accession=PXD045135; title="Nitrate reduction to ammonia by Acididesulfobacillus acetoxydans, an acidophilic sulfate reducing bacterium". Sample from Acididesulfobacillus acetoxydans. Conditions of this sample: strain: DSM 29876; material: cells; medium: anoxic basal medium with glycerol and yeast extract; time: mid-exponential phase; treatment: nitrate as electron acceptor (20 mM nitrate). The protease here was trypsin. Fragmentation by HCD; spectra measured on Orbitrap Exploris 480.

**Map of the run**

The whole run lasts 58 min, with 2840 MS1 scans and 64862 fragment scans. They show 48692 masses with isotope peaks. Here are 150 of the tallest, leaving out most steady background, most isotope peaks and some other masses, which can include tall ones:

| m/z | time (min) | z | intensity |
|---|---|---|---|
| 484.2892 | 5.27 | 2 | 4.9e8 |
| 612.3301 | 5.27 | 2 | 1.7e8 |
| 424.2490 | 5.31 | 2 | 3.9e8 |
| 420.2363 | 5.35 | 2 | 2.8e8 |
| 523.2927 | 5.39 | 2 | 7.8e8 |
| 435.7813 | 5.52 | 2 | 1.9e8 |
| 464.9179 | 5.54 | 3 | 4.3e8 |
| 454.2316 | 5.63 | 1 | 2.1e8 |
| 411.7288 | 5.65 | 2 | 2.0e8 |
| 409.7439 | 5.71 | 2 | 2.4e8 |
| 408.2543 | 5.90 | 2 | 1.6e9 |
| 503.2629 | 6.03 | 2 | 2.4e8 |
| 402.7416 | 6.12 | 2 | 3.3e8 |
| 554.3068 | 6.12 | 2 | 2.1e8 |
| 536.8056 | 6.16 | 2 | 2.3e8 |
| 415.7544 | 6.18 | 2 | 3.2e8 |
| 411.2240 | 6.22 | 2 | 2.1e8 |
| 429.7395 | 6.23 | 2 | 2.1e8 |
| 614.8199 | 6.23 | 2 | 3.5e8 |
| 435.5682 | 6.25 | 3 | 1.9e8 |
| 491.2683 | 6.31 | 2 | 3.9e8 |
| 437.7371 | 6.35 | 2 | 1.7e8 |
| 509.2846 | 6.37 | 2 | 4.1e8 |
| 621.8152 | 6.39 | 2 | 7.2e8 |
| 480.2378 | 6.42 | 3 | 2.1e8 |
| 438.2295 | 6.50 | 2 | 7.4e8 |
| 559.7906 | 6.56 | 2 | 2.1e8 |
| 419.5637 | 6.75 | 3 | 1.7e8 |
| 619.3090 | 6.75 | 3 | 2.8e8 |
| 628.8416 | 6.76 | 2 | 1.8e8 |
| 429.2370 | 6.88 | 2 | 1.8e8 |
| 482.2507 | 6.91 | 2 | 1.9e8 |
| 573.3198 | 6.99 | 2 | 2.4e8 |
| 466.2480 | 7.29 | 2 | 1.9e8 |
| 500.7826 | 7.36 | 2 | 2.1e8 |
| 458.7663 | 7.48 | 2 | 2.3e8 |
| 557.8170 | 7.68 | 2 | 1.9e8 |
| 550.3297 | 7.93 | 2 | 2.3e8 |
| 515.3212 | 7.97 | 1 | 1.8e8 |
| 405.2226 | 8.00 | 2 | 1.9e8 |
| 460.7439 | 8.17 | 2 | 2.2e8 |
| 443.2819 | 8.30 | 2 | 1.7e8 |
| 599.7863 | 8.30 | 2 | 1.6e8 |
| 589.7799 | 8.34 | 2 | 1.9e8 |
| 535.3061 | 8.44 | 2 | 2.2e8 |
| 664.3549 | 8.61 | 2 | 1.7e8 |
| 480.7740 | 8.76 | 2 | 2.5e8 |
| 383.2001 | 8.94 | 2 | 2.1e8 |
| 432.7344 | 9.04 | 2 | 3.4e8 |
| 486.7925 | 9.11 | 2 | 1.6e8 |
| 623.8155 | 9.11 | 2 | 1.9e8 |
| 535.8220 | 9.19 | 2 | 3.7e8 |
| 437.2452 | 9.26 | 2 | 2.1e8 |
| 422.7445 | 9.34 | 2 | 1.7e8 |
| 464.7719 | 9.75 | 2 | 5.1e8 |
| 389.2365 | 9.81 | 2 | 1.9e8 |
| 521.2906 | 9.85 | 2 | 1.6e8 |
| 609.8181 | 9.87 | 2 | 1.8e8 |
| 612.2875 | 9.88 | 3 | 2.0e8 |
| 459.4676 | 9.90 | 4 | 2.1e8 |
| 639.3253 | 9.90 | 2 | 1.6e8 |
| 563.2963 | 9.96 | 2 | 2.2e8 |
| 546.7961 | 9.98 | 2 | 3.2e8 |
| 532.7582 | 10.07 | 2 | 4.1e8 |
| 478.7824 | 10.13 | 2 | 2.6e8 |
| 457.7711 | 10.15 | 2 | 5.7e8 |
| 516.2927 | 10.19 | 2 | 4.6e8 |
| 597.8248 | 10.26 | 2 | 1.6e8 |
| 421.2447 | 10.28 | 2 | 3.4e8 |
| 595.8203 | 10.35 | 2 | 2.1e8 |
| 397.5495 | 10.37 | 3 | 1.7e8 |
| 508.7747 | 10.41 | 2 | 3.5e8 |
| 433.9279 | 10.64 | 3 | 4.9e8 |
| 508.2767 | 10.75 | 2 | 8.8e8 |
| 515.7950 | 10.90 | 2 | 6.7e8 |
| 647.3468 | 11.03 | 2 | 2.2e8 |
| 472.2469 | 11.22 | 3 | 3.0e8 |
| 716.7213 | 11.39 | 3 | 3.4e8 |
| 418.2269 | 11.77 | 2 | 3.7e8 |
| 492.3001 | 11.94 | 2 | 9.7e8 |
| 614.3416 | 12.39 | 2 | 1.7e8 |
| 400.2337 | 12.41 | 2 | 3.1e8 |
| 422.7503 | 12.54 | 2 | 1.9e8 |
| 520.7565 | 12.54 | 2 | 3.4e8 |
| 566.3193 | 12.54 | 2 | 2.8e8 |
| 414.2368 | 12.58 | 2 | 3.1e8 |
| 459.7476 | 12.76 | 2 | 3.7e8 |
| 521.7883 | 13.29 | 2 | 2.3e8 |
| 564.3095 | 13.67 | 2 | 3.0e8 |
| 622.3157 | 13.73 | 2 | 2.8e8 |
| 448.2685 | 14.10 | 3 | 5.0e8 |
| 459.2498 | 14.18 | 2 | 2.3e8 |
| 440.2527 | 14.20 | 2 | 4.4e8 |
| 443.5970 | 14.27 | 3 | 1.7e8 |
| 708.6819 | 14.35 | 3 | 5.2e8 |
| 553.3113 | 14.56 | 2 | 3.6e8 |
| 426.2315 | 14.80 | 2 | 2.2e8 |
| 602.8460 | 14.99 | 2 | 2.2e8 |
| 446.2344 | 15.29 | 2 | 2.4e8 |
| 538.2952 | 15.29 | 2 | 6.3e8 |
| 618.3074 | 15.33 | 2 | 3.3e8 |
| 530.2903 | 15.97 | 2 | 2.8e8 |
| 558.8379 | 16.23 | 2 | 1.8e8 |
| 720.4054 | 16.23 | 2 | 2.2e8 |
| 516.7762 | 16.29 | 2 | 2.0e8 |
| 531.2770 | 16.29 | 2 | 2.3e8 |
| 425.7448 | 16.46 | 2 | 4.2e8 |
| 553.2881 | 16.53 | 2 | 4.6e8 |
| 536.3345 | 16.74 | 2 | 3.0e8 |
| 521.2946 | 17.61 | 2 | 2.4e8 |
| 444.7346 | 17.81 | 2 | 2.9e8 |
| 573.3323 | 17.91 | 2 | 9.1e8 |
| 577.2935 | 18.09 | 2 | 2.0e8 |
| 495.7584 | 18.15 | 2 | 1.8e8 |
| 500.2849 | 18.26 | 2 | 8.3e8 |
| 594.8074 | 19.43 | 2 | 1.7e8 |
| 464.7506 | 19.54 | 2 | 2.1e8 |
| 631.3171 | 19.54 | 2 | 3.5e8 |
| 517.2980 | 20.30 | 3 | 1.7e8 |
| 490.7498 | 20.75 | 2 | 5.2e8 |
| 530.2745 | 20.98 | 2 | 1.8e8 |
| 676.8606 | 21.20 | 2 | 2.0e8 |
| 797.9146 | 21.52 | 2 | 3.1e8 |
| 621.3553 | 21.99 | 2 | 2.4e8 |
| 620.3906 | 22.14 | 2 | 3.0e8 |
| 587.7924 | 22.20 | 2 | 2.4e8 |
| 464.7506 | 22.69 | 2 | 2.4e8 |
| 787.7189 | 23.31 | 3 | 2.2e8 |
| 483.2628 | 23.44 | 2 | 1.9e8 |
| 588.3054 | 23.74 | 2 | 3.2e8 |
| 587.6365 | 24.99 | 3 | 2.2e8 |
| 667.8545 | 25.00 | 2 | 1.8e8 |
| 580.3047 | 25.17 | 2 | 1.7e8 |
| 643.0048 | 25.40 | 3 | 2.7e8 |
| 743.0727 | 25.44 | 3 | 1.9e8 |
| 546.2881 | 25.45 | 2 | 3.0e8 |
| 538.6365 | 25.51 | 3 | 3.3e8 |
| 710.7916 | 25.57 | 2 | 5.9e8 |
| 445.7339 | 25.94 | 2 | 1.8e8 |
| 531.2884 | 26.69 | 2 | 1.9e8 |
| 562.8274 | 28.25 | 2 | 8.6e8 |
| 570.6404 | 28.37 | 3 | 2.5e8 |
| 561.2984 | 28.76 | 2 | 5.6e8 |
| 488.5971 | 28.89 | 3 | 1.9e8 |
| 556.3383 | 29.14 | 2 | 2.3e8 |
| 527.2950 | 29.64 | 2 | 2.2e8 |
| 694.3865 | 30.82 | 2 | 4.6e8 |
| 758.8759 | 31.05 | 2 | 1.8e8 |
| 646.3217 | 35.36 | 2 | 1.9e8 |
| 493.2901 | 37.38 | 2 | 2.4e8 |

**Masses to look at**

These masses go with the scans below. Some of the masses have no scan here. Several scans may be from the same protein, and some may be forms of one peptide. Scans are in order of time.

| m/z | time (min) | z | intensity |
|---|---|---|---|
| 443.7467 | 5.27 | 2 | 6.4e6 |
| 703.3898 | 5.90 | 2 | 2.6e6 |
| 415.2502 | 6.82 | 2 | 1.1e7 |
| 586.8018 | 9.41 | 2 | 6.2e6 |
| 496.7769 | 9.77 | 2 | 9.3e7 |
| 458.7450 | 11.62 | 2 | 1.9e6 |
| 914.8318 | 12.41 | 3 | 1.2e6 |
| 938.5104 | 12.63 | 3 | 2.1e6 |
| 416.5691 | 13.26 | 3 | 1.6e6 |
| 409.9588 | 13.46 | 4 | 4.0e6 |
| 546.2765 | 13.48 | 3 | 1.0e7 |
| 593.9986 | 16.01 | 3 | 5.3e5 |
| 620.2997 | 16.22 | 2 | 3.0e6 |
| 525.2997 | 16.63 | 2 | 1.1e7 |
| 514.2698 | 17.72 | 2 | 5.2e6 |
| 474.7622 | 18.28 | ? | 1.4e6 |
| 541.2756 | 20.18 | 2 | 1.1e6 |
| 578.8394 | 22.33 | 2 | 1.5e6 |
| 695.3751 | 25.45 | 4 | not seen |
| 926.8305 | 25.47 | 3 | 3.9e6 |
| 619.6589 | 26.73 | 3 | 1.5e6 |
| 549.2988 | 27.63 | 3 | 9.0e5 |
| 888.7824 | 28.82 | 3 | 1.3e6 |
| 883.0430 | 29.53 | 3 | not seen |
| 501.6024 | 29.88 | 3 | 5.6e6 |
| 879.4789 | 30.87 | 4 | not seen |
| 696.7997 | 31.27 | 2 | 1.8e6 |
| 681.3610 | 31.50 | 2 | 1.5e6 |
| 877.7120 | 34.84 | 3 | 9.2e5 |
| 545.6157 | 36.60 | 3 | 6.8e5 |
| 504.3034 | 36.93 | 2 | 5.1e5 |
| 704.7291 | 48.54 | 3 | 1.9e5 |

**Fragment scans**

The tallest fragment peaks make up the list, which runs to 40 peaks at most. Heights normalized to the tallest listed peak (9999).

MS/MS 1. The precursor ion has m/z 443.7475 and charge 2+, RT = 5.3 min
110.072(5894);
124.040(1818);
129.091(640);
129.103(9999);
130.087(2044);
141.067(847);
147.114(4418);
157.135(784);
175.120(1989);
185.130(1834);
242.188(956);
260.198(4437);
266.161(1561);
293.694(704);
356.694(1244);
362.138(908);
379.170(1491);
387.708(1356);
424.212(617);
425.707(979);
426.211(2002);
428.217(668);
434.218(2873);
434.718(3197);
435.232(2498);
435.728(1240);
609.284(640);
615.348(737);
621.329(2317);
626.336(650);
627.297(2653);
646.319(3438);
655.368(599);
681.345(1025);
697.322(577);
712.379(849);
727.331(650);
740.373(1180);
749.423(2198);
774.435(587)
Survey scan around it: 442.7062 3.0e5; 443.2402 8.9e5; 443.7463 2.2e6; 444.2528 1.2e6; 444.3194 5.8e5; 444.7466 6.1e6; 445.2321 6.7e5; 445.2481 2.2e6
Peptide call: HKTMEIK
Posterior probability: 0.95
Source protein: Translation initiation factor IF-3 (infC, A0A8S0XAJ7)
Fragment matches:
  147.114 y1
  260.198 y2
  621.329 y5
  749.423 y6
  266.161 b2
  627.297 b5
  740.373 b6
  129.103 y1-H2O
  130.087 y1-NH3
  242.188 y2-H2O
  609.284 b5-H2O
  712.379 a6
  435.232 precursor-NH3^2+
  362.138 internal TME
  110.072 Imm-H

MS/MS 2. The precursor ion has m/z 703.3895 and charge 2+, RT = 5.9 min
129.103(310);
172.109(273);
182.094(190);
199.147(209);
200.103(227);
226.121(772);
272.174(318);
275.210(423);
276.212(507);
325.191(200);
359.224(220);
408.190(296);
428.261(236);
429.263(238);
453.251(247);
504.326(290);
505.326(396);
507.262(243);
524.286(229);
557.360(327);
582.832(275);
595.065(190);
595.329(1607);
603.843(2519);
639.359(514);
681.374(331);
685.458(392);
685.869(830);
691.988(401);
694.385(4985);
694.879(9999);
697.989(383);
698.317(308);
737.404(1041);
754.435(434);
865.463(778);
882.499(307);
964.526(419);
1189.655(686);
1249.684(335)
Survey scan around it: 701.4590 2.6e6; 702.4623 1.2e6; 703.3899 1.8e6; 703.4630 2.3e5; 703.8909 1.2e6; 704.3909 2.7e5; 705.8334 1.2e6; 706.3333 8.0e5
Peptide call: QAPQVQPTRQPR
Posterior probability: 0.90
Source protein: Translation initiation factor IF-3 (infC, A0A8S0XAJ7)
Fragment matches:
  272.174 y2
  754.435 y6
  882.499 y7
  603.843 y10^2+
  639.359 y11^2+
  200.103 b2
  524.286 b5
  737.404 y6-NH3
  865.463 y7-NH3
  964.526 y8-NH3
  1189.655 y10-NH3
  595.329 y10-NH3^2+
  182.094 b2-H2O
  408.190 b4-NH3
  507.262 b5-NH3
  172.109 a2
  694.385 precursor-H2O^2+
  694.879 precursor-NH3^2+
  226.121 internal PQ
  325.191 internal PQV
  453.251 internal PQVQ

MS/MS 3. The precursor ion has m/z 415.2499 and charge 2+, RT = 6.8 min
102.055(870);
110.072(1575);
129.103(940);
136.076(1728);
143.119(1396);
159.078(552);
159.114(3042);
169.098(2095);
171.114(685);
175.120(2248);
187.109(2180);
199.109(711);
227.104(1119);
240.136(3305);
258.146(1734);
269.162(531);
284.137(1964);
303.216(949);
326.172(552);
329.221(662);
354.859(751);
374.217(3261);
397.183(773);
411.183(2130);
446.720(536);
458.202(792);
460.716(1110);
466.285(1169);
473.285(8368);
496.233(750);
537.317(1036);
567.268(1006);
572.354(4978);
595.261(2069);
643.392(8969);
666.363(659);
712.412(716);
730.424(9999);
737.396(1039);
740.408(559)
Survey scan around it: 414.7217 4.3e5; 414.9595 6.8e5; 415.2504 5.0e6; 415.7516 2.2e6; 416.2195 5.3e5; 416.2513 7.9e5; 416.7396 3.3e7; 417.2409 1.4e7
Peptide call: VSAVVAQR
Posterior probability: 0.99
Source protein: Metal-sensitive transcriptional repressor (DEACI_2022, A0A8S0XCA2)
Fragment matches:
  175.120 y1
  374.217 y3
  473.285 y4
  572.354 y5
  643.392 y6
  730.424 y7
  187.109 b2
  258.146 b3
  712.412 y7-H2O
  169.098 b2-H2O
  240.136 b3-H2O
  159.114 a2
  143.119 internal AV-CO
  159.078 internal SA
  171.114 internal AV

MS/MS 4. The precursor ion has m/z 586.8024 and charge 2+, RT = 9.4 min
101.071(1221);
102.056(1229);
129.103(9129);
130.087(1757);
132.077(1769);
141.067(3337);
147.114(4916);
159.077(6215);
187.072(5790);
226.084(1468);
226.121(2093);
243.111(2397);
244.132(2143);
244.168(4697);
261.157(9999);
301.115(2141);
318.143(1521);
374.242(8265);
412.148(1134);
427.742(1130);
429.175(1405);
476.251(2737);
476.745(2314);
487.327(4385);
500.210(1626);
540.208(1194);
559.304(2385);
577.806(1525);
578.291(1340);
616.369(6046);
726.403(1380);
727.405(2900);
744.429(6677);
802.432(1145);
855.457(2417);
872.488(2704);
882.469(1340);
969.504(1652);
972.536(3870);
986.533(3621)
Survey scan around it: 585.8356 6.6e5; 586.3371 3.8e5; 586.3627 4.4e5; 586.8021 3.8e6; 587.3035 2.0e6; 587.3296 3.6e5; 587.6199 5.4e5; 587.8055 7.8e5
Peptide call: GENQQEILNK
Posterior probability: 0.99
Source protein: Metal-sensitive transcriptional repressor (DEACI_2022, A0A8S0XCA2)
Fragment matches:
  147.114 y1
  261.157 y2
  374.242 y3
  487.327 y4
  616.369 y5
  744.429 y6
  872.488 y7
  986.533 y8
  187.072 b2
  301.115 b3
  429.175 b4
  129.103 y1-H2O
  130.087 y1-NH3
  244.132 y2-NH3
  727.405 y6-NH3
  855.457 y7-NH3
  427.742 y7-H2O^2+
  969.504 y8-NH3
  412.148 b4-NH3
  540.208 b5-NH3
  159.077 a2
  578.291 precursor-NH3^2+
  243.111 internal NQ
  500.210 internal ENQQ
  101.071 Imm-Q
  102.056 Imm-E

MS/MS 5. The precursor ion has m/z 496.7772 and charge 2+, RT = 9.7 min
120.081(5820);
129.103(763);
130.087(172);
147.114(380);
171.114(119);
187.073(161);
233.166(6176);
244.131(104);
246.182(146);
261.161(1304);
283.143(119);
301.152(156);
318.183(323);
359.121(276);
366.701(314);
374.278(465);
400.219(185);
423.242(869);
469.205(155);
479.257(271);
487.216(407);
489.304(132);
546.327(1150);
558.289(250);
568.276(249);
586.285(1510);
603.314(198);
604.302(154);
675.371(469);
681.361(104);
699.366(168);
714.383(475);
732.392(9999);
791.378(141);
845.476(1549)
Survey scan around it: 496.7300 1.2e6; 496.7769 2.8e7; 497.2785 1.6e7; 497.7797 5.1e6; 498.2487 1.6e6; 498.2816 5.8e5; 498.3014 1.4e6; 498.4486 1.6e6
Peptide call: FLGEGDKVK
Posterior probability: 0.99
Source protein: Translation initiation factor IF-3 (infC, A0A8S0XAJ7)
Fragment matches:
  147.114 y1
  246.182 y2
  374.278 y3
  489.304 y4
  546.327 y5
  675.371 y6
  732.392 y7
  366.701 y7^2+
  845.476 y8
  423.242 y8^2+
  261.161 b2
  318.183 b3
  129.103 y1-H2O
  130.087 y1-NH3
  714.383 y7-H2O
  233.166 a2
  171.114 internal LG
  187.073 internal GE
  244.131 internal DK
  301.152 internal GDK
  359.121 internal GEGD
  400.219 internal GDKV
  120.081 Imm-F

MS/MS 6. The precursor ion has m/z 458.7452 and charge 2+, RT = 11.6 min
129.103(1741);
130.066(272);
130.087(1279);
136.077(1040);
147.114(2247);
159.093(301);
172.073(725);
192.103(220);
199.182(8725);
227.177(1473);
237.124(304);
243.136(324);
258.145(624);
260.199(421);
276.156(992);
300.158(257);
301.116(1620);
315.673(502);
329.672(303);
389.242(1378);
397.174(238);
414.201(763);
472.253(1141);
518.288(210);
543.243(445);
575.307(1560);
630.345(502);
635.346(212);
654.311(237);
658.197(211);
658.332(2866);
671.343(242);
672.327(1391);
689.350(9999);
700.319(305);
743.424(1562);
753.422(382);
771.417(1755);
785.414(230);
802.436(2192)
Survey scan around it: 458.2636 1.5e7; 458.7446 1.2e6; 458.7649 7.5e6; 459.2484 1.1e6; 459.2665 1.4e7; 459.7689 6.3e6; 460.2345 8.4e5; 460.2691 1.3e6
Peptide call: unknown

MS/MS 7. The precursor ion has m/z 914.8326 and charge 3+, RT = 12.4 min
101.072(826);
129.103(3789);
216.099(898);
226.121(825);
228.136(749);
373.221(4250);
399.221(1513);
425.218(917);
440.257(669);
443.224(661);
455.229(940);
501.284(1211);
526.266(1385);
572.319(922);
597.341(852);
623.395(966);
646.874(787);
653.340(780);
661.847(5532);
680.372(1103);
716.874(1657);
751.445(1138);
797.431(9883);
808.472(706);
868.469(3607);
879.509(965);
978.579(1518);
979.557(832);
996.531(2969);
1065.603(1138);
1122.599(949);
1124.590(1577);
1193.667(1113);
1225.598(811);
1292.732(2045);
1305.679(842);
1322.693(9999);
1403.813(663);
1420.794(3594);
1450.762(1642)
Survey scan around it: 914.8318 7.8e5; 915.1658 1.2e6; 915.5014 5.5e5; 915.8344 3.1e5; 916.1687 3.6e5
Peptide call: AVKPQVQQVSQVQPTQQAPQAQPTR
Posterior probability: 0.99
Source protein: Translation initiation factor IF-3 (infC, A0A8S0XAJ7)
Fragment matches:
  373.221 y3
  501.284 y4
  572.319 y5
  797.431 y7
  399.221 y7^2+
  868.469 y8
  996.531 y9
  1124.590 y10
  1322.693 y12
  661.847 y12^2+
  1450.762 y13
  623.395 b6
  751.445 b7
  879.509 b8
  440.257 b8^2+
  978.579 b9
  1065.603 b10
  1193.667 b11
  597.341 b11^2+
  1292.732 b12
  646.874 b12^2+
  1420.794 b13
  1305.679 y12-NH3
  653.340 y12-NH3^2+
  716.874 y13-H2O^2+
  216.099 internal SQ
  226.121 internal PQ
  228.136 internal QV
  425.218 internal QQAP
  443.224 internal QQVS
  455.229 internal QPTQ
  526.266 internal PTQQA
  680.372 internal PQVQQV
  101.072 Imm-Q

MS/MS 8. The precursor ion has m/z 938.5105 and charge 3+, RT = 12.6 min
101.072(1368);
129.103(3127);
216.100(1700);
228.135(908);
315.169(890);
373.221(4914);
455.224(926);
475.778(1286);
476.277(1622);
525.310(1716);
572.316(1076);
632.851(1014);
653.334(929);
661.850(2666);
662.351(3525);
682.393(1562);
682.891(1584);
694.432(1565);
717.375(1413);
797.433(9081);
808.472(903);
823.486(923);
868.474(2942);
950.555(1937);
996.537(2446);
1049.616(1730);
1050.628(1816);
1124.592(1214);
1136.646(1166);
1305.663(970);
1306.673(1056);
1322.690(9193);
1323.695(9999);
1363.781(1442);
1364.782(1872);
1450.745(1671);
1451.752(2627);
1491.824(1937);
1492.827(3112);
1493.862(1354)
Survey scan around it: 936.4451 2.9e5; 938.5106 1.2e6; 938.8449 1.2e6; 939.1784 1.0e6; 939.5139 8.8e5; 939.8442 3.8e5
Compared with scan 7, the neutral mass is about 71.03 Da heavier. Shared peaks include scan 7's y5, y7, y8, y9, y10, y12, y12^2+ and y13. Moved by the same mass, divided by the ion's charge: scan 7's b6 to 694.432 (b7 here), b8 to 950.555 (b9 here), b8^2+ to 475.778 (b9^2+ here), b9 to 1049.616 (b10 here), b10 to 1136.646 (b11 here).
Peptide call: AAVKPQVQQVSQVQPTQQAPQAQPTR
Posterior probability: 0.99
Source protein: Translation initiation factor IF-3 (infC, A0A8S0XAJ7)
Fragment matches:
  373.221 y3
  572.316 y5
  797.433 y7
  868.474 y8
  996.537 y9
  1124.592 y10
  1322.690 y12
  661.850 y12^2+
  1450.745 y13
  694.432 b7
  950.555 b9
  475.778 b9^2+
  1049.616 b10
  525.310 b10^2+
  1136.646 b11
  632.851 b12^2+
  1363.781 b13
  682.393 b13^2+
  1491.824 b14
  1305.663 y12-NH3
  653.334 y12-NH3^2+
  717.375 y13-NH3^2+
  216.100 internal SQ
  228.135 internal QV
  315.169 internal QVS
  455.224 internal QPTQ
  101.072 Imm-Q
  662.351 y12^2+ isotope
  682.891 b13^2+ isotope
  1050.628 b10 isotope
  1306.673 y12-NH3 isotope
  1323.695 y12 isotope
  1364.782 b13 isotope
  1451.752 y13 isotope
  1492.827 b14 isotope

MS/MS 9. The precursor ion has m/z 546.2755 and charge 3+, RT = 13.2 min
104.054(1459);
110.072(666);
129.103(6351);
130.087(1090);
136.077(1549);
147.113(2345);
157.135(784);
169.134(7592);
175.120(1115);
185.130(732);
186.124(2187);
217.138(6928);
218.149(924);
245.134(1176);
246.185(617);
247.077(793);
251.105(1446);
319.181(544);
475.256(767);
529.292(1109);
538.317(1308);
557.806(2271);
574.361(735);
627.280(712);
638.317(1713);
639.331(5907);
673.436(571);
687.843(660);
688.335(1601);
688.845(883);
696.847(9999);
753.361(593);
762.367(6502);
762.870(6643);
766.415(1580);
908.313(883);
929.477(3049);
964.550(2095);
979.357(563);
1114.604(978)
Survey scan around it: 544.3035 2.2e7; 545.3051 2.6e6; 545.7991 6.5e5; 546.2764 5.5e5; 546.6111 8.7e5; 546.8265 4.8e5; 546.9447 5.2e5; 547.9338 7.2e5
Peptide call: LMDYGKYKYEQAK
Posterior probability: 0.99
Source protein: Translation initiation factor IF-3 (infC, A0A8S0XAJ7)
Fragment matches:
  147.113 y1
  218.149 y2
  475.256 y4
  638.317 y5
  766.415 y6
  929.477 y7
  529.292 y8^2+
  1114.604 y9
  557.806 y9^2+
  639.331 y10^2+
  696.847 y11^2+
  762.367 y12^2+
  245.134 b2
  129.103 y1-H2O
  130.087 y1-NH3
  687.843 y11-H2O^2+
  688.335 y11-NH3^2+
  753.361 y12-H2O^2+
  217.138 a2
  186.124 internal GK
  247.077 internal MD
  104.054 Imm-M
  136.077 Imm-Y
  762.870 y12^2+ isotope

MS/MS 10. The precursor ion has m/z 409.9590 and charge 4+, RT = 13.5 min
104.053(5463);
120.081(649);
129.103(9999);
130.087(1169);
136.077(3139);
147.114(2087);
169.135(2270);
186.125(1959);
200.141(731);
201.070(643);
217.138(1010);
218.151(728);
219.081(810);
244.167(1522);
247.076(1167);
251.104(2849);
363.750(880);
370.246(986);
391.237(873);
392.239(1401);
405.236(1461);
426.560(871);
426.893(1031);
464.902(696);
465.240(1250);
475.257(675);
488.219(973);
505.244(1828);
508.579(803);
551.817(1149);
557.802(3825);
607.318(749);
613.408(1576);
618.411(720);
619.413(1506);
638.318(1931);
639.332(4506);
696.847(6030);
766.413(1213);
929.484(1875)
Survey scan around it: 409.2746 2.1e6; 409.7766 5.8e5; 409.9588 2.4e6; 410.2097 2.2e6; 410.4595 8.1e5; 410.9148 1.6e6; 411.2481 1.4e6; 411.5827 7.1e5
Same neutral mass as scan 9, at another charge and at about the same time. Recurring here: scan 9's y2, y4, y5, y6, y7, y9^2+, y10^2+ and y11^2+.
Peptide call: LMDYGKYKYEQAK
Posterior probability: 0.99
Source protein: Translation initiation factor IF-3 (infC, A0A8S0XAJ7)
Fragment matches:
  147.114 y1
  218.151 y2
  475.257 y4
  638.318 y5
  766.413 y6
  929.484 y7
  465.240 y7^2+
  557.802 y9^2+
  639.332 y10^2+
  426.560 y10^3+
  696.847 y11^2+
  464.902 y11^3+
  508.579 y12^3+
  129.103 y1-H2O
  130.087 y1-NH3
  200.141 y2-H2O
  217.138 a2
  186.125 internal GK
  219.081 internal MD-CO
  247.076 internal MD
  104.053 Imm-M
  136.077 Imm-Y
  426.893 y10^3+ isotope

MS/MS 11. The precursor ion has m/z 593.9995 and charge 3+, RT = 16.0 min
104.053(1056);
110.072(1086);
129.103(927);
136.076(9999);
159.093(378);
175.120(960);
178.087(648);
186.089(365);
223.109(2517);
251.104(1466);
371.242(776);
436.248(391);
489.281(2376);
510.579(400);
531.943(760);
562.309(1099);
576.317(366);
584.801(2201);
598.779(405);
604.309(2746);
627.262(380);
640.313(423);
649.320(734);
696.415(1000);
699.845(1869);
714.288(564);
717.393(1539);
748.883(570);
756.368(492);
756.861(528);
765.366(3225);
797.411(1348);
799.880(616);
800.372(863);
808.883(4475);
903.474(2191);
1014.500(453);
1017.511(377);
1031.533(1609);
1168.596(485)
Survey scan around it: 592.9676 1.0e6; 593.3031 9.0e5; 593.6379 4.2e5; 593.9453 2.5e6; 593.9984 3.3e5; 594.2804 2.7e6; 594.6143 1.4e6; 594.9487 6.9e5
Peptide call: RAIVTAGGTQEPIDPVR
Posterior probability: 0.90
Source protein: Coenzyme A biosynthesis bifunctional protein CoaBC (coaBC, A0A8S0X0Y0)
Fragment matches:
  175.120 y1
  371.242 y3
  696.415 y6
  1168.596 y11
  584.801 y11^2+
Looks chimeric with: YSMTEHQWIDGKER [z=3] - b2 251.104, y4 489.281, y5 604.309, y6 717.393, y7 903.474, y8 1031.533

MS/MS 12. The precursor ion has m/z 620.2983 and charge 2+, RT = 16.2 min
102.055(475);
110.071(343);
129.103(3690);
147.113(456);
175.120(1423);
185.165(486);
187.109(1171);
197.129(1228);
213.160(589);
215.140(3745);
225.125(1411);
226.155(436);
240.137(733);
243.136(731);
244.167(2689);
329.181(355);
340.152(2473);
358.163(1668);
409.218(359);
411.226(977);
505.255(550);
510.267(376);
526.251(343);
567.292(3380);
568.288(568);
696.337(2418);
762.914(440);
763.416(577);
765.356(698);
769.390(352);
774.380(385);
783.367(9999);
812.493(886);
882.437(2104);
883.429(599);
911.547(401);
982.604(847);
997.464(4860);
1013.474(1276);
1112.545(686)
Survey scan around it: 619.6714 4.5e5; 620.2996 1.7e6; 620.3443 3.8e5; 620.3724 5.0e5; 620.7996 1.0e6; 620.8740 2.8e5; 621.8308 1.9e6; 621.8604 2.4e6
Peptide call: ELDVSEGTAYR
Posterior probability: 0.99
Source protein: Bacterial regulatory s, gntR protein (DEACI_1973, A0A8S0Y3P3)
Fragment matches:
  175.120 y1
  409.218 y3
  510.267 y4
  567.292 y5
  696.337 y6
  783.367 y7
  882.437 y8
  997.464 y9
  243.136 b2
  358.163 b3
  765.356 y7-H2O
  225.125 b2-H2O
  340.152 b3-H2O
  526.251 b5-H2O
  102.055 a1
  215.140 a2
  187.109 internal VS

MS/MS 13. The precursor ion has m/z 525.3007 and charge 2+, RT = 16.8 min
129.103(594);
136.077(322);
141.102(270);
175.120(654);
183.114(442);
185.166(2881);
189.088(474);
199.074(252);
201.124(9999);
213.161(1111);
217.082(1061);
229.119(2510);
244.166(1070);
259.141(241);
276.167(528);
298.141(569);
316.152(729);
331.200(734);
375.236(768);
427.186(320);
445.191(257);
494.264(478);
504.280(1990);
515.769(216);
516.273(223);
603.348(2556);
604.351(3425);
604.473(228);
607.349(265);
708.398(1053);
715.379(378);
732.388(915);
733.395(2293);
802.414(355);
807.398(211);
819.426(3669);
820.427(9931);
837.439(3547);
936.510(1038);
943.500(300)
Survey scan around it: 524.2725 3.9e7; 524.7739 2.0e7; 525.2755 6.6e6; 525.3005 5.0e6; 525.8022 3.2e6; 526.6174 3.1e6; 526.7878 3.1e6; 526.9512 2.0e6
Peptide call: IVETIYSPK
Posterior probability: 0.99
Source protein: Cobalamin (Vitamin B12)-binding domain protein (DEACI_2404, A0A8S0XBX1)
Fragment matches:
  244.166 y2
  331.200 y3
  494.264 y4
  607.349 y5
  708.398 y6
  837.439 y7
  936.510 y8
  213.161 b2
  129.103 y1-H2O
  819.426 y7-H2O
  185.166 a2
  136.077 Imm-Y
Looks chimeric with: DLSEVEVTR [z=2] - y1 175.120, b2 229.119, y2 276.167, b3 316.152, y3 375.236, y4 504.280, y5 603.348

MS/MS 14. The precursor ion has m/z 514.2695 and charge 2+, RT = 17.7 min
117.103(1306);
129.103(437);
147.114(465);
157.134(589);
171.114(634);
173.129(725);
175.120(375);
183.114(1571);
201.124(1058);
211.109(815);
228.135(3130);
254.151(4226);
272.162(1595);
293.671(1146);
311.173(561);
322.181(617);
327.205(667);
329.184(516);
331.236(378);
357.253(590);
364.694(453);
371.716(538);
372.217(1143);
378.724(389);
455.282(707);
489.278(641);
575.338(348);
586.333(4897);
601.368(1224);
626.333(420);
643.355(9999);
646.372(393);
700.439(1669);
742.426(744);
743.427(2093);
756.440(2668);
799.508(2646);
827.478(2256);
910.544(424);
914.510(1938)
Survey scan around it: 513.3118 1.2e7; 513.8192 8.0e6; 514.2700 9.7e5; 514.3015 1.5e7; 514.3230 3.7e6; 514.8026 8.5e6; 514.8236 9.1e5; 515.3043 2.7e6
Peptide call: DALHLAMEK
Posterior probability: 0.90
Source protein: Translation initiation factor IF-3 (infC, A0A8S0XAJ7)
Fragment matches:
  147.114 y1
  364.694 y6^2+
  311.173 b6^2+
  129.103 y1-H2O
  272.162 a3
Looks chimeric with: LSALGPGGLSR [z=2] - y1 175.120, b2 201.124, y5 489.278, y6 586.333, y7 643.355, y8 756.440, y9 827.478, y10 914.510

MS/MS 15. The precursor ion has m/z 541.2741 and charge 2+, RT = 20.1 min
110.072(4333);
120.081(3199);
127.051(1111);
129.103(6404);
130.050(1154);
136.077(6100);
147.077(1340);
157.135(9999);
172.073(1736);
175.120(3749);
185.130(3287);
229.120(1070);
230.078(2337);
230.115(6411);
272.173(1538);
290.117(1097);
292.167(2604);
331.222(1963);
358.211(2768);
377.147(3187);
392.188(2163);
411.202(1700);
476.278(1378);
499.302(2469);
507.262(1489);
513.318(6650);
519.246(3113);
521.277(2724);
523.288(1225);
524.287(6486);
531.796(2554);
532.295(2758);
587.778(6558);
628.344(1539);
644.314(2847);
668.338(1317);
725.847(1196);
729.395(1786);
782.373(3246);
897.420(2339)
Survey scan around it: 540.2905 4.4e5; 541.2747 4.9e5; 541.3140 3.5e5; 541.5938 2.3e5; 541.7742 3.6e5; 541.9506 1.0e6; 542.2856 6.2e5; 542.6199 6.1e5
Peptide call: ALDNFYKPN
Posterior probability: 0.99
Source protein: Regulatory protein RecX (recX, A0A8S0VY14)
Fragment matches:
  230.115 y2
  358.211 y3
  521.277 y4
  668.338 y5
  782.373 y6
  897.420 y7
  185.130 b2
  157.135 a2
  377.147 internal DNF
  120.081 Imm-F
  136.077 Imm-Y

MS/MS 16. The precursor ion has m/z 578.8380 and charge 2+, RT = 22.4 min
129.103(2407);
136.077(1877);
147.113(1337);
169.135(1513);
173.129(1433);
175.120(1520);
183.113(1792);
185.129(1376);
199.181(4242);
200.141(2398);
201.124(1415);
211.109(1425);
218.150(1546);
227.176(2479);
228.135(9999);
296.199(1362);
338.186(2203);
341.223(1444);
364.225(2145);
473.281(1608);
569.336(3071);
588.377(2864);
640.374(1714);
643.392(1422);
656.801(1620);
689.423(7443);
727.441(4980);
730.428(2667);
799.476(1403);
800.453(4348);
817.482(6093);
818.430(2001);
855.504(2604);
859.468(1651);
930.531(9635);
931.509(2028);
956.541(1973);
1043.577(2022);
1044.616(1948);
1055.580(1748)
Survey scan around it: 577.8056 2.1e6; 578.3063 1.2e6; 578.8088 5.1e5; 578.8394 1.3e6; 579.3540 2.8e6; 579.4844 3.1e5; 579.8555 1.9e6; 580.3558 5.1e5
Peptide call: LSTGAPDIAALK
Posterior probability: 0.90
Source protein: Branched-chain amino acid ABC transporter, branched chain amino acid-binding protein (DEACI_0032, A0A8S0X2Q5)
Fragment matches:
  147.113 y1
  727.441 y7
  364.225 y7^2+
  855.504 y9
  956.541 y10
  1043.577 y11
  201.124 b2
  129.103 y1-H2O
  183.113 b2-H2O
  173.129 a2
Looks chimeric with: LNIQTGSLIAK [z=2] - y2 218.150, b2 228.135, y6 588.377, y7 689.423, y8 817.482, y10 1044.616

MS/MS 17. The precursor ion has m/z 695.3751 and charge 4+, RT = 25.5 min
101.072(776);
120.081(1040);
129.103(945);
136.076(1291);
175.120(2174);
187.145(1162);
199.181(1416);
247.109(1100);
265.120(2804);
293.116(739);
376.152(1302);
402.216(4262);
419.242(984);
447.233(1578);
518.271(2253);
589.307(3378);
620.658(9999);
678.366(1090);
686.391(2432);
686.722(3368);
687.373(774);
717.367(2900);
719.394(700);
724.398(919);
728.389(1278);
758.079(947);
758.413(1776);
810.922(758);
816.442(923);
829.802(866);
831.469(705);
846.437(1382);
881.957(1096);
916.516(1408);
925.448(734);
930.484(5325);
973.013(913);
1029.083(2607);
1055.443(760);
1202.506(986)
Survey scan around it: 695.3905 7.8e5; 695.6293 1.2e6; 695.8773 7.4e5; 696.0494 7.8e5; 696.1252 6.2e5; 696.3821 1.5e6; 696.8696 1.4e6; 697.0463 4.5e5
Peptide call: EYTLTNPQGLHARPASLLVQAAGQSR
Posterior probability: 0.90
Source protein: Phosphocarrier protein HPr (DEACI_3464, A0A8S0VYH7)
Fragment matches:
  175.120 y1
  447.233 y4
  518.271 y5
  589.307 y6
  717.367 y7
  816.442 y8
  831.469 y16^2+
  916.516 y18^2+
  1029.083 y20^2+
  686.391 y20^3+
  724.398 y21^3+
  758.079 y22^3+
  293.116 b2
  376.152 b3-H2O
  973.013 b18-H2O^2+
  265.120 a2
  101.072 Imm-Q
  136.076 Imm-Y
  686.722 y20^3+ isotope
  758.413 y22^3+ isotope

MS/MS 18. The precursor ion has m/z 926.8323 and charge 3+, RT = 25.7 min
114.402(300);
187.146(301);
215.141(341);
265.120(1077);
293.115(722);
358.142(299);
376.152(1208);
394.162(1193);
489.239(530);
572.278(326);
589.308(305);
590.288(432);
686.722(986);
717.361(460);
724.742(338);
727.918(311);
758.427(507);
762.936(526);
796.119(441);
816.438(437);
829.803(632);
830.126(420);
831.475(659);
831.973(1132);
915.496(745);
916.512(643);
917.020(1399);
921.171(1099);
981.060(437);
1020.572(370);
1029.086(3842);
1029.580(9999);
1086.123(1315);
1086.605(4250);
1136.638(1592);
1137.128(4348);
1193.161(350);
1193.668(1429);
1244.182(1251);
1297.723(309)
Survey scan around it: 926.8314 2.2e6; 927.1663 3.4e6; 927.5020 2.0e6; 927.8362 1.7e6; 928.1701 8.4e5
The same neutral mass as scan 17, in a different charge state and at about the same time. Recurring here: that scan's b2, y6, y7, y8, y16^2+, y18^2+ and y20^2+.
Peptide call: EYTLTNPQGLHARPASLLVQAAGQSR
Posterior probability: 0.90
Source protein: Phosphocarrier protein HPr (DEACI_3464, A0A8S0VYH7)
Fragment matches:
  589.308 y6
  717.361 y7
  816.438 y8
  1297.723 y13
  762.936 y15^2+
  831.475 y16^2+
  916.512 y18^2+
  1029.086 y20^2+
  1136.638 y22^2+
  1193.161 y23^2+
  293.115 b2
  394.162 b3
  572.278 y6-NH3
  1020.572 y20-NH3^2+
  376.152 b3-H2O
  489.239 b4-H2O
  590.288 b5-H2O
  265.120 a2
  831.973 y16^2+ isotope
  917.020 y18^2+ isotope

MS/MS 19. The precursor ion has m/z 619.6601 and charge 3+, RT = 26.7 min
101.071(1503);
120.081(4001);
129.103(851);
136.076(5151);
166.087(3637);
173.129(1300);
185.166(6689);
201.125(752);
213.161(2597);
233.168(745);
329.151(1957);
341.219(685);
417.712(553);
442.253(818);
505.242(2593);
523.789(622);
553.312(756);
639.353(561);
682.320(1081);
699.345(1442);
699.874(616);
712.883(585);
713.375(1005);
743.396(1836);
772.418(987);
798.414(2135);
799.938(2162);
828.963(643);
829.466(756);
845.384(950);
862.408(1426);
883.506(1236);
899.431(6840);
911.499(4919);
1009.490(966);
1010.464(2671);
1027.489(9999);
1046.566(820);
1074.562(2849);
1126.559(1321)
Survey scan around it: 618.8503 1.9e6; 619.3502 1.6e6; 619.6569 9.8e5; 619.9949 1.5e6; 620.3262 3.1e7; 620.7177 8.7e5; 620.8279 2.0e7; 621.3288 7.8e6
Peptide call: EGVFFVDDNFIGNKKK
Posterior probability: 0.60
Source protein: Cobalamin (Vitamin B12)-binding domain protein (DEACI_2404, A0A8S0XBX1), if the peptide is right
Fragment matches:
  639.353 y11^2+
  712.883 y12^2+
  129.103 y1-H2O
  1046.566 y9-NH3
  523.789 y9-NH3^2+
  120.081 Imm-F
Looks chimeric with: LVQGERDLYF [z=2] - y1 166.087, b2 213.161, y2 329.151, b3 341.219, b7 798.414, y7 899.431, b8 911.499, y8 1027.489, b9 1074.562, y9 1126.559

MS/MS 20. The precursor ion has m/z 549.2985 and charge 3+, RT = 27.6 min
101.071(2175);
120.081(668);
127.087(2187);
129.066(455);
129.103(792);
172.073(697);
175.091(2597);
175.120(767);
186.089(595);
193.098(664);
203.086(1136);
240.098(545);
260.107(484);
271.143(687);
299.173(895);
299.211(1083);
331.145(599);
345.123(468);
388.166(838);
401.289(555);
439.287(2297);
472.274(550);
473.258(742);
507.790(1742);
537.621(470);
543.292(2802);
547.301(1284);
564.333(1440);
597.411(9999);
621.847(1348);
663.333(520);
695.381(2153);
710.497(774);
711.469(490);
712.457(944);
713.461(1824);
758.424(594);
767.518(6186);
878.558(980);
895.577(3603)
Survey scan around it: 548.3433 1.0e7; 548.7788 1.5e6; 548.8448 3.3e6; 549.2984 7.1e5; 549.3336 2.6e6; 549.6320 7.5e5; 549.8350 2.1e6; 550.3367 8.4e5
Peptide call: QQFDIALEELRQR
Posterior probability: 0.99
Source protein: Phosphate-specific transport system accessory protein PhoU (DEACI_2456, A0A8S0XXJ1)
Fragment matches:
  175.120 y1
  472.274 y7^2+
  507.790 y8^2+
  564.333 y9^2+
  621.847 y10^2+
  695.381 y11^2+
  240.098 b2-NH3
  101.071 a1
  543.292 precursor-H2O^3+
  120.081 Imm-F
Looks chimeric with: AMQGLPVIIR [z=2] - b2 203.086, b3 331.145, b4 388.166, y3 401.289, y5 597.411, y6 710.497, y7 767.518, y8 895.577

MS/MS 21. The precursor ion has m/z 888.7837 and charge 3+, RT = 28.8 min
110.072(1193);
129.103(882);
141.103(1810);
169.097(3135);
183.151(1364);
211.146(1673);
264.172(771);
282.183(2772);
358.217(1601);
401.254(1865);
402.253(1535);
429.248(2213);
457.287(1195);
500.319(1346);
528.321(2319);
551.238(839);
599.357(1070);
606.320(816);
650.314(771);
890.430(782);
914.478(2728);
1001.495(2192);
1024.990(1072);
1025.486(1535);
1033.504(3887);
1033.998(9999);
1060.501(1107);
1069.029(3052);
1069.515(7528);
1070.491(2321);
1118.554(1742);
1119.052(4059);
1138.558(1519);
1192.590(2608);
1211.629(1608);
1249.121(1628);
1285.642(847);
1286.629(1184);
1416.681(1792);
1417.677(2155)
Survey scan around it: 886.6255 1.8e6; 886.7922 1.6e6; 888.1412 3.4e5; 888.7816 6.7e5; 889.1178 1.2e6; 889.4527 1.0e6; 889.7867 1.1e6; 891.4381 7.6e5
Peptide call: APLFVAPAMNHVMFHSPATQDNLR
Posterior probability: 0.90
Source protein: Coenzyme A biosynthesis bifunctional protein CoaBC (coaBC, A0A8S0X0Y0)
Fragment matches:
  402.253 y3
  914.478 y8
  1001.495 y9
  1138.558 y10
  1285.642 y11
  1416.681 y12
  1033.504 y18^2+
  1069.029 y19^2+
  1118.554 y20^2+
  169.097 b2
  282.183 b3
  429.248 b4
  528.321 b5
  599.357 b6
  1024.990 y18-NH3^2+
  1060.501 y19-NH3^2+
  264.172 b3-H2O
  141.103 a2
  401.254 a4
  358.217 internal PLF
  457.287 internal PLFV
  650.314 internal PAMNHV
  110.072 Imm-H
  1025.486 y18-NH3^2+ isotope
  1119.052 y20^2+ isotope
  1417.677 y12 isotope

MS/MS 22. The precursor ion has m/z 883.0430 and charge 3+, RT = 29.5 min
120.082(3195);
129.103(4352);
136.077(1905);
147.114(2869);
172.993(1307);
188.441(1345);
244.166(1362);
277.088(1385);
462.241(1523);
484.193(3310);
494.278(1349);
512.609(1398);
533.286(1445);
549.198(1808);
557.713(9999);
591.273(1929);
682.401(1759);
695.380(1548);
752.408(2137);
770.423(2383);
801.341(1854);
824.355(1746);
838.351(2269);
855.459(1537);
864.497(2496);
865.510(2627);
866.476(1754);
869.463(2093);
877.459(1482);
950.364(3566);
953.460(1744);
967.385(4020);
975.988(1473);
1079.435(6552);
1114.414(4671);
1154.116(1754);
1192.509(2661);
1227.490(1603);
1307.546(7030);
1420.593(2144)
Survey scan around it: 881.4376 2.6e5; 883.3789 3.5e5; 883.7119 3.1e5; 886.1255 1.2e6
Peptide call: LGHDDEGNEM[Oxidation]LLDIEDDEEWEK
Posterior probability: 0.90
Source protein: UPF0473 protein DEACI_1497 (DEACI_1497, A0A8S0Y337)
Fragment matches:
  147.114 y1
  462.241 y3
  591.273 y4
  950.364 y7
  1079.435 y8
  1192.509 y9
  1307.546 y10
  1420.593 y11
  838.351 b8
  967.385 b9
  484.193 b9^2+
  1114.414 b10
  557.713 b10^2+
  1227.490 b11
  129.103 y1-H2O
  549.198 b10-NH3^2+
  277.088 internal EM[Oxidation]

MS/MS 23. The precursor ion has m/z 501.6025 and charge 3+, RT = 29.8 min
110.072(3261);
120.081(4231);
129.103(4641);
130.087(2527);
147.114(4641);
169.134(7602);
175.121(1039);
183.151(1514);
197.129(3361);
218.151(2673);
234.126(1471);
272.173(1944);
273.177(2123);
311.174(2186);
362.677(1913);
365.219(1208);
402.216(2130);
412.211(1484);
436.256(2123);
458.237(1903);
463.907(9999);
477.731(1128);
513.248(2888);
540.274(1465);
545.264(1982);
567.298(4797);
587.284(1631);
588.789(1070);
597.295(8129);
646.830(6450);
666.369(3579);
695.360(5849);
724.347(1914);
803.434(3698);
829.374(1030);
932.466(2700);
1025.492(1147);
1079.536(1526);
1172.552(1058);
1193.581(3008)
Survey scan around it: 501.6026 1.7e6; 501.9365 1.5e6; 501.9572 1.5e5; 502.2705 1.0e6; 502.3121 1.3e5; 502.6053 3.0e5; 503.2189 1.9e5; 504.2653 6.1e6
Peptide call: IPVNFEHVMAFAK
Posterior probability: 0.99
Source protein: Cobalamin (Vitamin B12)-binding domain protein (DEACI_2404, A0A8S0XBX1)
Fragment matches:
  147.114 y1
  218.151 y2
  365.219 y3
  436.256 y4
  567.298 y5
  666.369 y6
  803.434 y7
  402.216 y7^2+
  932.466 y8
  1079.536 y9
  540.274 y9^2+
  1193.581 y10
  597.295 y10^2+
  646.830 y11^2+
  695.360 y12^2+
  463.907 y12^3+
  129.103 y1-H2O
  130.087 y1-NH3
  588.789 y10-NH3^2+
  183.151 a2
  169.134 internal PV-CO
  197.129 internal PV
  311.174 internal PVN
  513.248 internal FEHV
  587.284 internal PVNFE
  724.347 internal PVNFEH
  110.072 Imm-H
  120.081 Imm-F

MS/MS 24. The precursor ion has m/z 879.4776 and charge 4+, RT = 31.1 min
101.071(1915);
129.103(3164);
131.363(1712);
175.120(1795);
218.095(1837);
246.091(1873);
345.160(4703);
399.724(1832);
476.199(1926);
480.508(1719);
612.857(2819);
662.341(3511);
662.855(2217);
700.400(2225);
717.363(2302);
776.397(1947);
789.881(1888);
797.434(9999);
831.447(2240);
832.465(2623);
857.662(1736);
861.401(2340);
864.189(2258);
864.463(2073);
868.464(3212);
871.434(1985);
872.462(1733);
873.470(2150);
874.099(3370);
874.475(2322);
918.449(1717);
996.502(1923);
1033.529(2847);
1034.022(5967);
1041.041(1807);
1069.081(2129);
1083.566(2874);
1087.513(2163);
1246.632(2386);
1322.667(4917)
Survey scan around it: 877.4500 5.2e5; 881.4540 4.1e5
Relative to scan 8, this peptide measures about 701.37 Da heavier. The peaks in common include that scan's y7, y8 and y12.
Peptide call: NMVMILAAVKPQVQQVSQVQPTQQAPQAQPTR
Posterior probability: 0.90
Source protein: Translation initiation factor IF-3 (infC, A0A8S0XAJ7)
Fragment matches:
  175.120 y1
  797.434 y7
  868.464 y8
  1322.667 y12
  246.091 b2
  345.160 b3
  476.199 b4
  717.363 y13-NH3^2+
  218.095 a2
  101.071 Imm-Q

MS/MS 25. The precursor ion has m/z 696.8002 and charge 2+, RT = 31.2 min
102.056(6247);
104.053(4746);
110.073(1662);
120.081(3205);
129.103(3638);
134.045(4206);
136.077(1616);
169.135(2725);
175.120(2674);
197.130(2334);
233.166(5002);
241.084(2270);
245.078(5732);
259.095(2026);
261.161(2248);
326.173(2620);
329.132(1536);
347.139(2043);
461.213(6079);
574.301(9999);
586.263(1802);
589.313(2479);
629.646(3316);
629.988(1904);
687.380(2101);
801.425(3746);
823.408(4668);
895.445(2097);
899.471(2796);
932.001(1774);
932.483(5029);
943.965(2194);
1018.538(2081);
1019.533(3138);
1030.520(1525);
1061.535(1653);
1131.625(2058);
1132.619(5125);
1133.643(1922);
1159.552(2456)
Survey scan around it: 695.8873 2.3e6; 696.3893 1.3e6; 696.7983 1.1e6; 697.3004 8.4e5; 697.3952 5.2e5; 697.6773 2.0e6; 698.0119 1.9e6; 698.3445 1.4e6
Peptide call: VADAWESLEEED
Posterior probability: 0.60
Source protein: UPF0473 protein DEACI_1497 (DEACI_1497, A0A8S0Y337), if the peptide is right
Fragment matches:
  134.045 y1
  245.078 y2-H2O
  102.056 Imm-E
Looks chimeric with: KMTNVPVEMEMNLLGNDR [z=3] - y1 175.120, y4 461.213, b5 574.301, y6 687.380, y7 801.425, b8 899.471, b10 1159.552

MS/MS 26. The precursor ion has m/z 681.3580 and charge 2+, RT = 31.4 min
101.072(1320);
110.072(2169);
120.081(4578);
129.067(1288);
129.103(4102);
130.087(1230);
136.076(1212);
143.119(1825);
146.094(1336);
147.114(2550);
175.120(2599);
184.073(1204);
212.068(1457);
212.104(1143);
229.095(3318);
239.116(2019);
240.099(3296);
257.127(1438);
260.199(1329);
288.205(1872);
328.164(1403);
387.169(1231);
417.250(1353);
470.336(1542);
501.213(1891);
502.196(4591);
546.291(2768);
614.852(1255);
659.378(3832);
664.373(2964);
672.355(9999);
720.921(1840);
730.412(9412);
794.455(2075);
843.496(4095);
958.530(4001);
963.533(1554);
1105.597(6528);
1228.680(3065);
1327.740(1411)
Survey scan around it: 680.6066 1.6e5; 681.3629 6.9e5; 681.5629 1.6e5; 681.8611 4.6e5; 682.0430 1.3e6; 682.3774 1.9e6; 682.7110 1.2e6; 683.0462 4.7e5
Peptide call: QQFDIALEELR
Posterior probability: 0.99
Source protein: Phosphate-specific transport system accessory protein PhoU (DEACI_2456, A0A8S0XXJ1)
Fragment matches:
  175.120 y1
  288.205 y2
  417.250 y3
  546.291 y4
  659.378 y5
  730.412 y6
  843.496 y7
  958.530 y8
  1105.597 y9
  257.127 b2
  239.116 b2-H2O
  240.099 b2-NH3
  387.169 b3-NH3
  501.213 b4-H2O
  502.196 b4-NH3
  101.072 a1
  672.355 precursor-H2O^2+
  120.081 Imm-F

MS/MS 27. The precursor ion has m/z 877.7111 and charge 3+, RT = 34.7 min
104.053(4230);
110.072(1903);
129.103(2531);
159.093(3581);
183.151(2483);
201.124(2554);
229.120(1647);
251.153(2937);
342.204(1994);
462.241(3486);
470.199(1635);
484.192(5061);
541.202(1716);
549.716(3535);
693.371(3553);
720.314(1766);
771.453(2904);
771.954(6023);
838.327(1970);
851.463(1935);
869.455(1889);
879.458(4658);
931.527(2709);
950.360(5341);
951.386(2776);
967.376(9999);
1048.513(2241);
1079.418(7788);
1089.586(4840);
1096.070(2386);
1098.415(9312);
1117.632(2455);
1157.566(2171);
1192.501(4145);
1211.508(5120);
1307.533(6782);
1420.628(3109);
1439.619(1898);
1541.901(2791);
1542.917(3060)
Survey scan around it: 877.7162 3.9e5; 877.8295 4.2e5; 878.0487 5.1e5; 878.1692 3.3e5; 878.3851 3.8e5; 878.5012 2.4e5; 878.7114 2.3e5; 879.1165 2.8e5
Compared with scan 22, this peptide measures about 16.00 Da lighter. Recurring here: scan 22's b9, b9^2+, y3, y7, y8, y9 and y10. Moved by the same mass, divided by the ion's charge: scan 22's b10 to 1098.415, b10^2+ to 549.716, b11 to 1211.508.
Peptide call: LGHDDEGNEMLLDIEDDEEWEK
Posterior probability: 0.90
Source protein: UPF0473 protein DEACI_1497 (DEACI_1497, A0A8S0Y337)
Fragment matches:
  462.241 y3
  720.314 y5
  950.360 y7
  1079.418 y8
  1192.501 y9
  1307.533 y10
  1420.628 y11
  838.327 b8
  967.376 b9
  484.192 b9^2+
  1098.415 b10
  549.716 b10^2+
  1211.508 b11
  1439.619 b13
  129.103 y1-H2O
  541.202 b10-NH3^2+
  201.124 internal LD-CO
  229.120 internal LD
  342.204 internal LLD
  104.053 Imm-M
  110.072 Imm-H
  159.093 Imm-W
Looks chimeric with: HLSNGLAWPIPITLSVSKEQAAGLK [z=3] - b2 251.153, b7 693.371, y9 931.527, b10 1089.586, y15 1541.901

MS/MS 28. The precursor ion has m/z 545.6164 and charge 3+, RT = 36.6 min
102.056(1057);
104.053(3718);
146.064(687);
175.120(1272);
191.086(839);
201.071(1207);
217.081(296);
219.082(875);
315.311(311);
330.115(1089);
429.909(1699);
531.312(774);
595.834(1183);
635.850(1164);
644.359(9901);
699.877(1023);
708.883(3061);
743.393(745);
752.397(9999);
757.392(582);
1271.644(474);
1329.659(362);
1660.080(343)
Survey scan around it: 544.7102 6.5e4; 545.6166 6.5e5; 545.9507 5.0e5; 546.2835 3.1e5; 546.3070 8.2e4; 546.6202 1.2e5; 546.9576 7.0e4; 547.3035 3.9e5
Peptide call: MSEPEEIVRFLER
Posterior probability: 0.99
Source protein: Coenzyme A biosynthesis bifunctional protein CoaBC (coaBC, A0A8S0X0Y0)
Fragment matches:
  175.120 y1
  531.312 y8^2+
  595.834 y9^2+
  644.359 y10^2+
  429.909 y10^3+
  708.883 y11^2+
  752.397 y12^2+
  219.082 b2
  635.850 y10-NH3^2+
  699.877 y11-H2O^2+
  743.393 y12-H2O^2+
  201.071 b2-H2O
  330.115 b3-H2O
  191.086 a2
  217.081 internal SE
  102.056 Imm-E
  104.053 Imm-M

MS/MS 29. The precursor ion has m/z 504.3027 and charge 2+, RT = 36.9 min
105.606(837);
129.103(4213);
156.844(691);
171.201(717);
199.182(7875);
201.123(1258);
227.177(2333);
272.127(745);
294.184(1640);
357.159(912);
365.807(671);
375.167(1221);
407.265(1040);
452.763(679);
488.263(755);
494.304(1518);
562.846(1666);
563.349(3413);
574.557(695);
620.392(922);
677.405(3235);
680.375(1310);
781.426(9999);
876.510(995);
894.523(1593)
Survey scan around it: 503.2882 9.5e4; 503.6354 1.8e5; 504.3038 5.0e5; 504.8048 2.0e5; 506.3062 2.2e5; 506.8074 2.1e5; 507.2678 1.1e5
Peptide call: LITWSLFK
Posterior probability: 0.99
Source protein: Cobalamin (Vitamin B12)-binding domain protein (DEACI_2404, A0A8S0XBX1)
Fragment matches:
  294.184 y2
  407.265 y3
  494.304 y4
  680.375 y5
  781.426 y6
  894.523 y7
  227.177 b2
  129.103 y1-H2O
  876.510 y7-H2O
  199.182 a2
  201.123 internal SL
  357.159 internal TWS-H2O
  375.167 internal TWS

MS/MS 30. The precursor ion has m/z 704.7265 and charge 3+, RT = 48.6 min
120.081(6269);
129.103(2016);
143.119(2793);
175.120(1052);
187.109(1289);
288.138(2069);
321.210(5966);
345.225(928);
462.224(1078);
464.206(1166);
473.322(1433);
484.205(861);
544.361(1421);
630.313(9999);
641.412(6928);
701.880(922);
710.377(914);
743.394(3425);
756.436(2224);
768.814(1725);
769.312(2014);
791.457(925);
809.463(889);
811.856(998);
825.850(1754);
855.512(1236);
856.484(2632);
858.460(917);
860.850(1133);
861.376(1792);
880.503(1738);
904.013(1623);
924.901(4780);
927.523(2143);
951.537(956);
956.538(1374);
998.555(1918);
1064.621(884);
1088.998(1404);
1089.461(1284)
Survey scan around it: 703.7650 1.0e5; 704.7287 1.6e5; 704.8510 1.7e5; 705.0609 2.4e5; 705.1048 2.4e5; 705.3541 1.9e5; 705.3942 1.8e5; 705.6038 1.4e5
Peptide call: ASFPPLGLMTVAAILPADAEK
Posterior probability: 0.90
Source protein: Cobalamin (Vitamin B12)-binding domain protein (DEACI_2404, A0A8S0XBX1)
Fragment matches:
  462.224 y4
  630.313 y6
  743.394 y7
  856.484 y8
  927.523 y9
  998.555 y10
  904.013 y18^2+
  129.103 y1-H2O
  288.138 b3-H2O
  484.205 internal PADAE
  120.081 Imm-F

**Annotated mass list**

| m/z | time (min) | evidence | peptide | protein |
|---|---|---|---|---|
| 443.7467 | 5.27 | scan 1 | HKTMEIK | infC |
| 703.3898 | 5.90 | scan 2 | QAPQVQPTRQPR | infC |
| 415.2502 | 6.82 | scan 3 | VSAVVAQR | Metal-sensitive transcriptional repressor (A0A8S0XCA2) |
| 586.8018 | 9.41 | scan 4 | GENQQEILNK | Metal-sensitive transcriptional repressor (A0A8S0XCA2) |
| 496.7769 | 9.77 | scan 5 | FLGEGDKVK | infC |
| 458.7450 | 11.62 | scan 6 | no label | - |
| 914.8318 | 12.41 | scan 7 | AVKPQVQQVSQVQPTQQAPQAQPTR | infC |
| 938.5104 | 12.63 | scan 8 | AAVKPQVQQVSQVQPTQQAPQAQPTR | infC |
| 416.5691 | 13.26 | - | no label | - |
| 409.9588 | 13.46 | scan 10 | LMDYGKYKYEQAK | infC |
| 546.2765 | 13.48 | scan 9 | LMDYGKYKYEQAK | infC |
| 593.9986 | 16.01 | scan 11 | RAIVTAGGTQEPIDPVR | coaBC |
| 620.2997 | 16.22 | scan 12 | ELDVSEGTAYR | Bacterial regulatory s, gntR protein (A0A8S0Y3P3) |
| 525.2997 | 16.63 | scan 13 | IVETIYSPK | Cobalamin (Vitamin B12)-binding domain protein (A0A8S0XBX1) |
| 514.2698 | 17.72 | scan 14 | DALHLAMEK | infC |
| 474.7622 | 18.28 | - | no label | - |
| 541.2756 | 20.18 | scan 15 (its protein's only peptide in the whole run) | ALDNFYKPN | recX (rests on one peptide) |
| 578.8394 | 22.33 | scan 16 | LSTGAPDIAALK | Branched-chain amino acid ABC transporter, branched chain amino acid-binding protein (A0A8S0X2Q5) |
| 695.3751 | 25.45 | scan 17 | EYTLTNPQGLHARPASLLVQAAGQSR | Phosphocarrier protein HPr (A0A8S0VYH7) |
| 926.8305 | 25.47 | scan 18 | EYTLTNPQGLHARPASLLVQAAGQSR | Phosphocarrier protein HPr (A0A8S0VYH7) |
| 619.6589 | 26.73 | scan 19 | EGVFFVDDNFIGNKKK (uncertain) | Cobalamin (Vitamin B12)-binding domain protein (A0A8S0XBX1), if the peptide is right |
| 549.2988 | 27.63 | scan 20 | QQFDIALEELRQR | Phosphate-specific transport system accessory protein PhoU (A0A8S0XXJ1) |
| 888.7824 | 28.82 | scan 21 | APLFVAPAMNHVMFHSPATQDNLR | coaBC |
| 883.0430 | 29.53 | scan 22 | LGHDDEGNEM[Oxidation]LLDIEDDEEWEK | UPF0473 protein DEACI_1497 (A0A8S0Y337) |
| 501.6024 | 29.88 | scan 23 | IPVNFEHVMAFAK | Cobalamin (Vitamin B12)-binding domain protein (A0A8S0XBX1) |
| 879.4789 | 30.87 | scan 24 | NMVMILAAVKPQVQQVSQVQPTQQAPQAQPTR | infC |
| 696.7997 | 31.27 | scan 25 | VADAWESLEEED (uncertain) | UPF0473 protein DEACI_1497 (A0A8S0Y337), if the peptide is right |
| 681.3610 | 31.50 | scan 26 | QQFDIALEELR | Phosphate-specific transport system accessory protein PhoU (A0A8S0XXJ1) |
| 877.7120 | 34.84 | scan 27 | LGHDDEGNEMLLDIEDDEEWEK | UPF0473 protein DEACI_1497 (A0A8S0Y337) |
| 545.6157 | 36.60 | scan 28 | MSEPEEIVRFLER | coaBC |
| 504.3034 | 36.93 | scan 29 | LITWSLFK | Cobalamin (Vitamin B12)-binding domain protein (A0A8S0XBX1) |
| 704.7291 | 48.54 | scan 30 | ASFPPLGLMTVAAILPADAEK | Cobalamin (Vitamin B12)-binding domain protein (A0A8S0XBX1) |

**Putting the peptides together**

- Scans 1, 2, 5, 7, 8, 9, 10, 14 and 24: 8 peptides of Translation initiation factor IF-3 (infC, A0A8S0XAJ7). These scans cover residues 18-26, 44-56, 65-71, 94-102 and 145-188 of its 188 residues.
- Scans 3 and 4: 2 peptides of Metal-sensitive transcriptional repressor (DEACI_2022, A0A8S0XCA2). These scans cover residues 53-60 and 73-82 of its 92 residues.
- Scans 11, 21 and 28: 3 peptides of Coenzyme A biosynthesis bifunctional protein CoaBC (coaBC, A0A8S0X0Y0). These scans cover residues 115-138, 165-177 and 189-205 of its 402 residues.
- Scans 13, 23, 29 and 30: 4 peptides of Cobalamin (Vitamin B12)-binding domain protein (DEACI_2404, A0A8S0XBX1). These scans cover residues 28-48, 401-409, 430-442 and 460-467 of its 496 residues. Scan 19 may belong here too.
- Scans 20 and 26: 2 peptides of Phosphate-specific transport system accessory protein PhoU (DEACI_2456, A0A8S0XXJ1). These scans cover residues 5-17 of its 219 residues.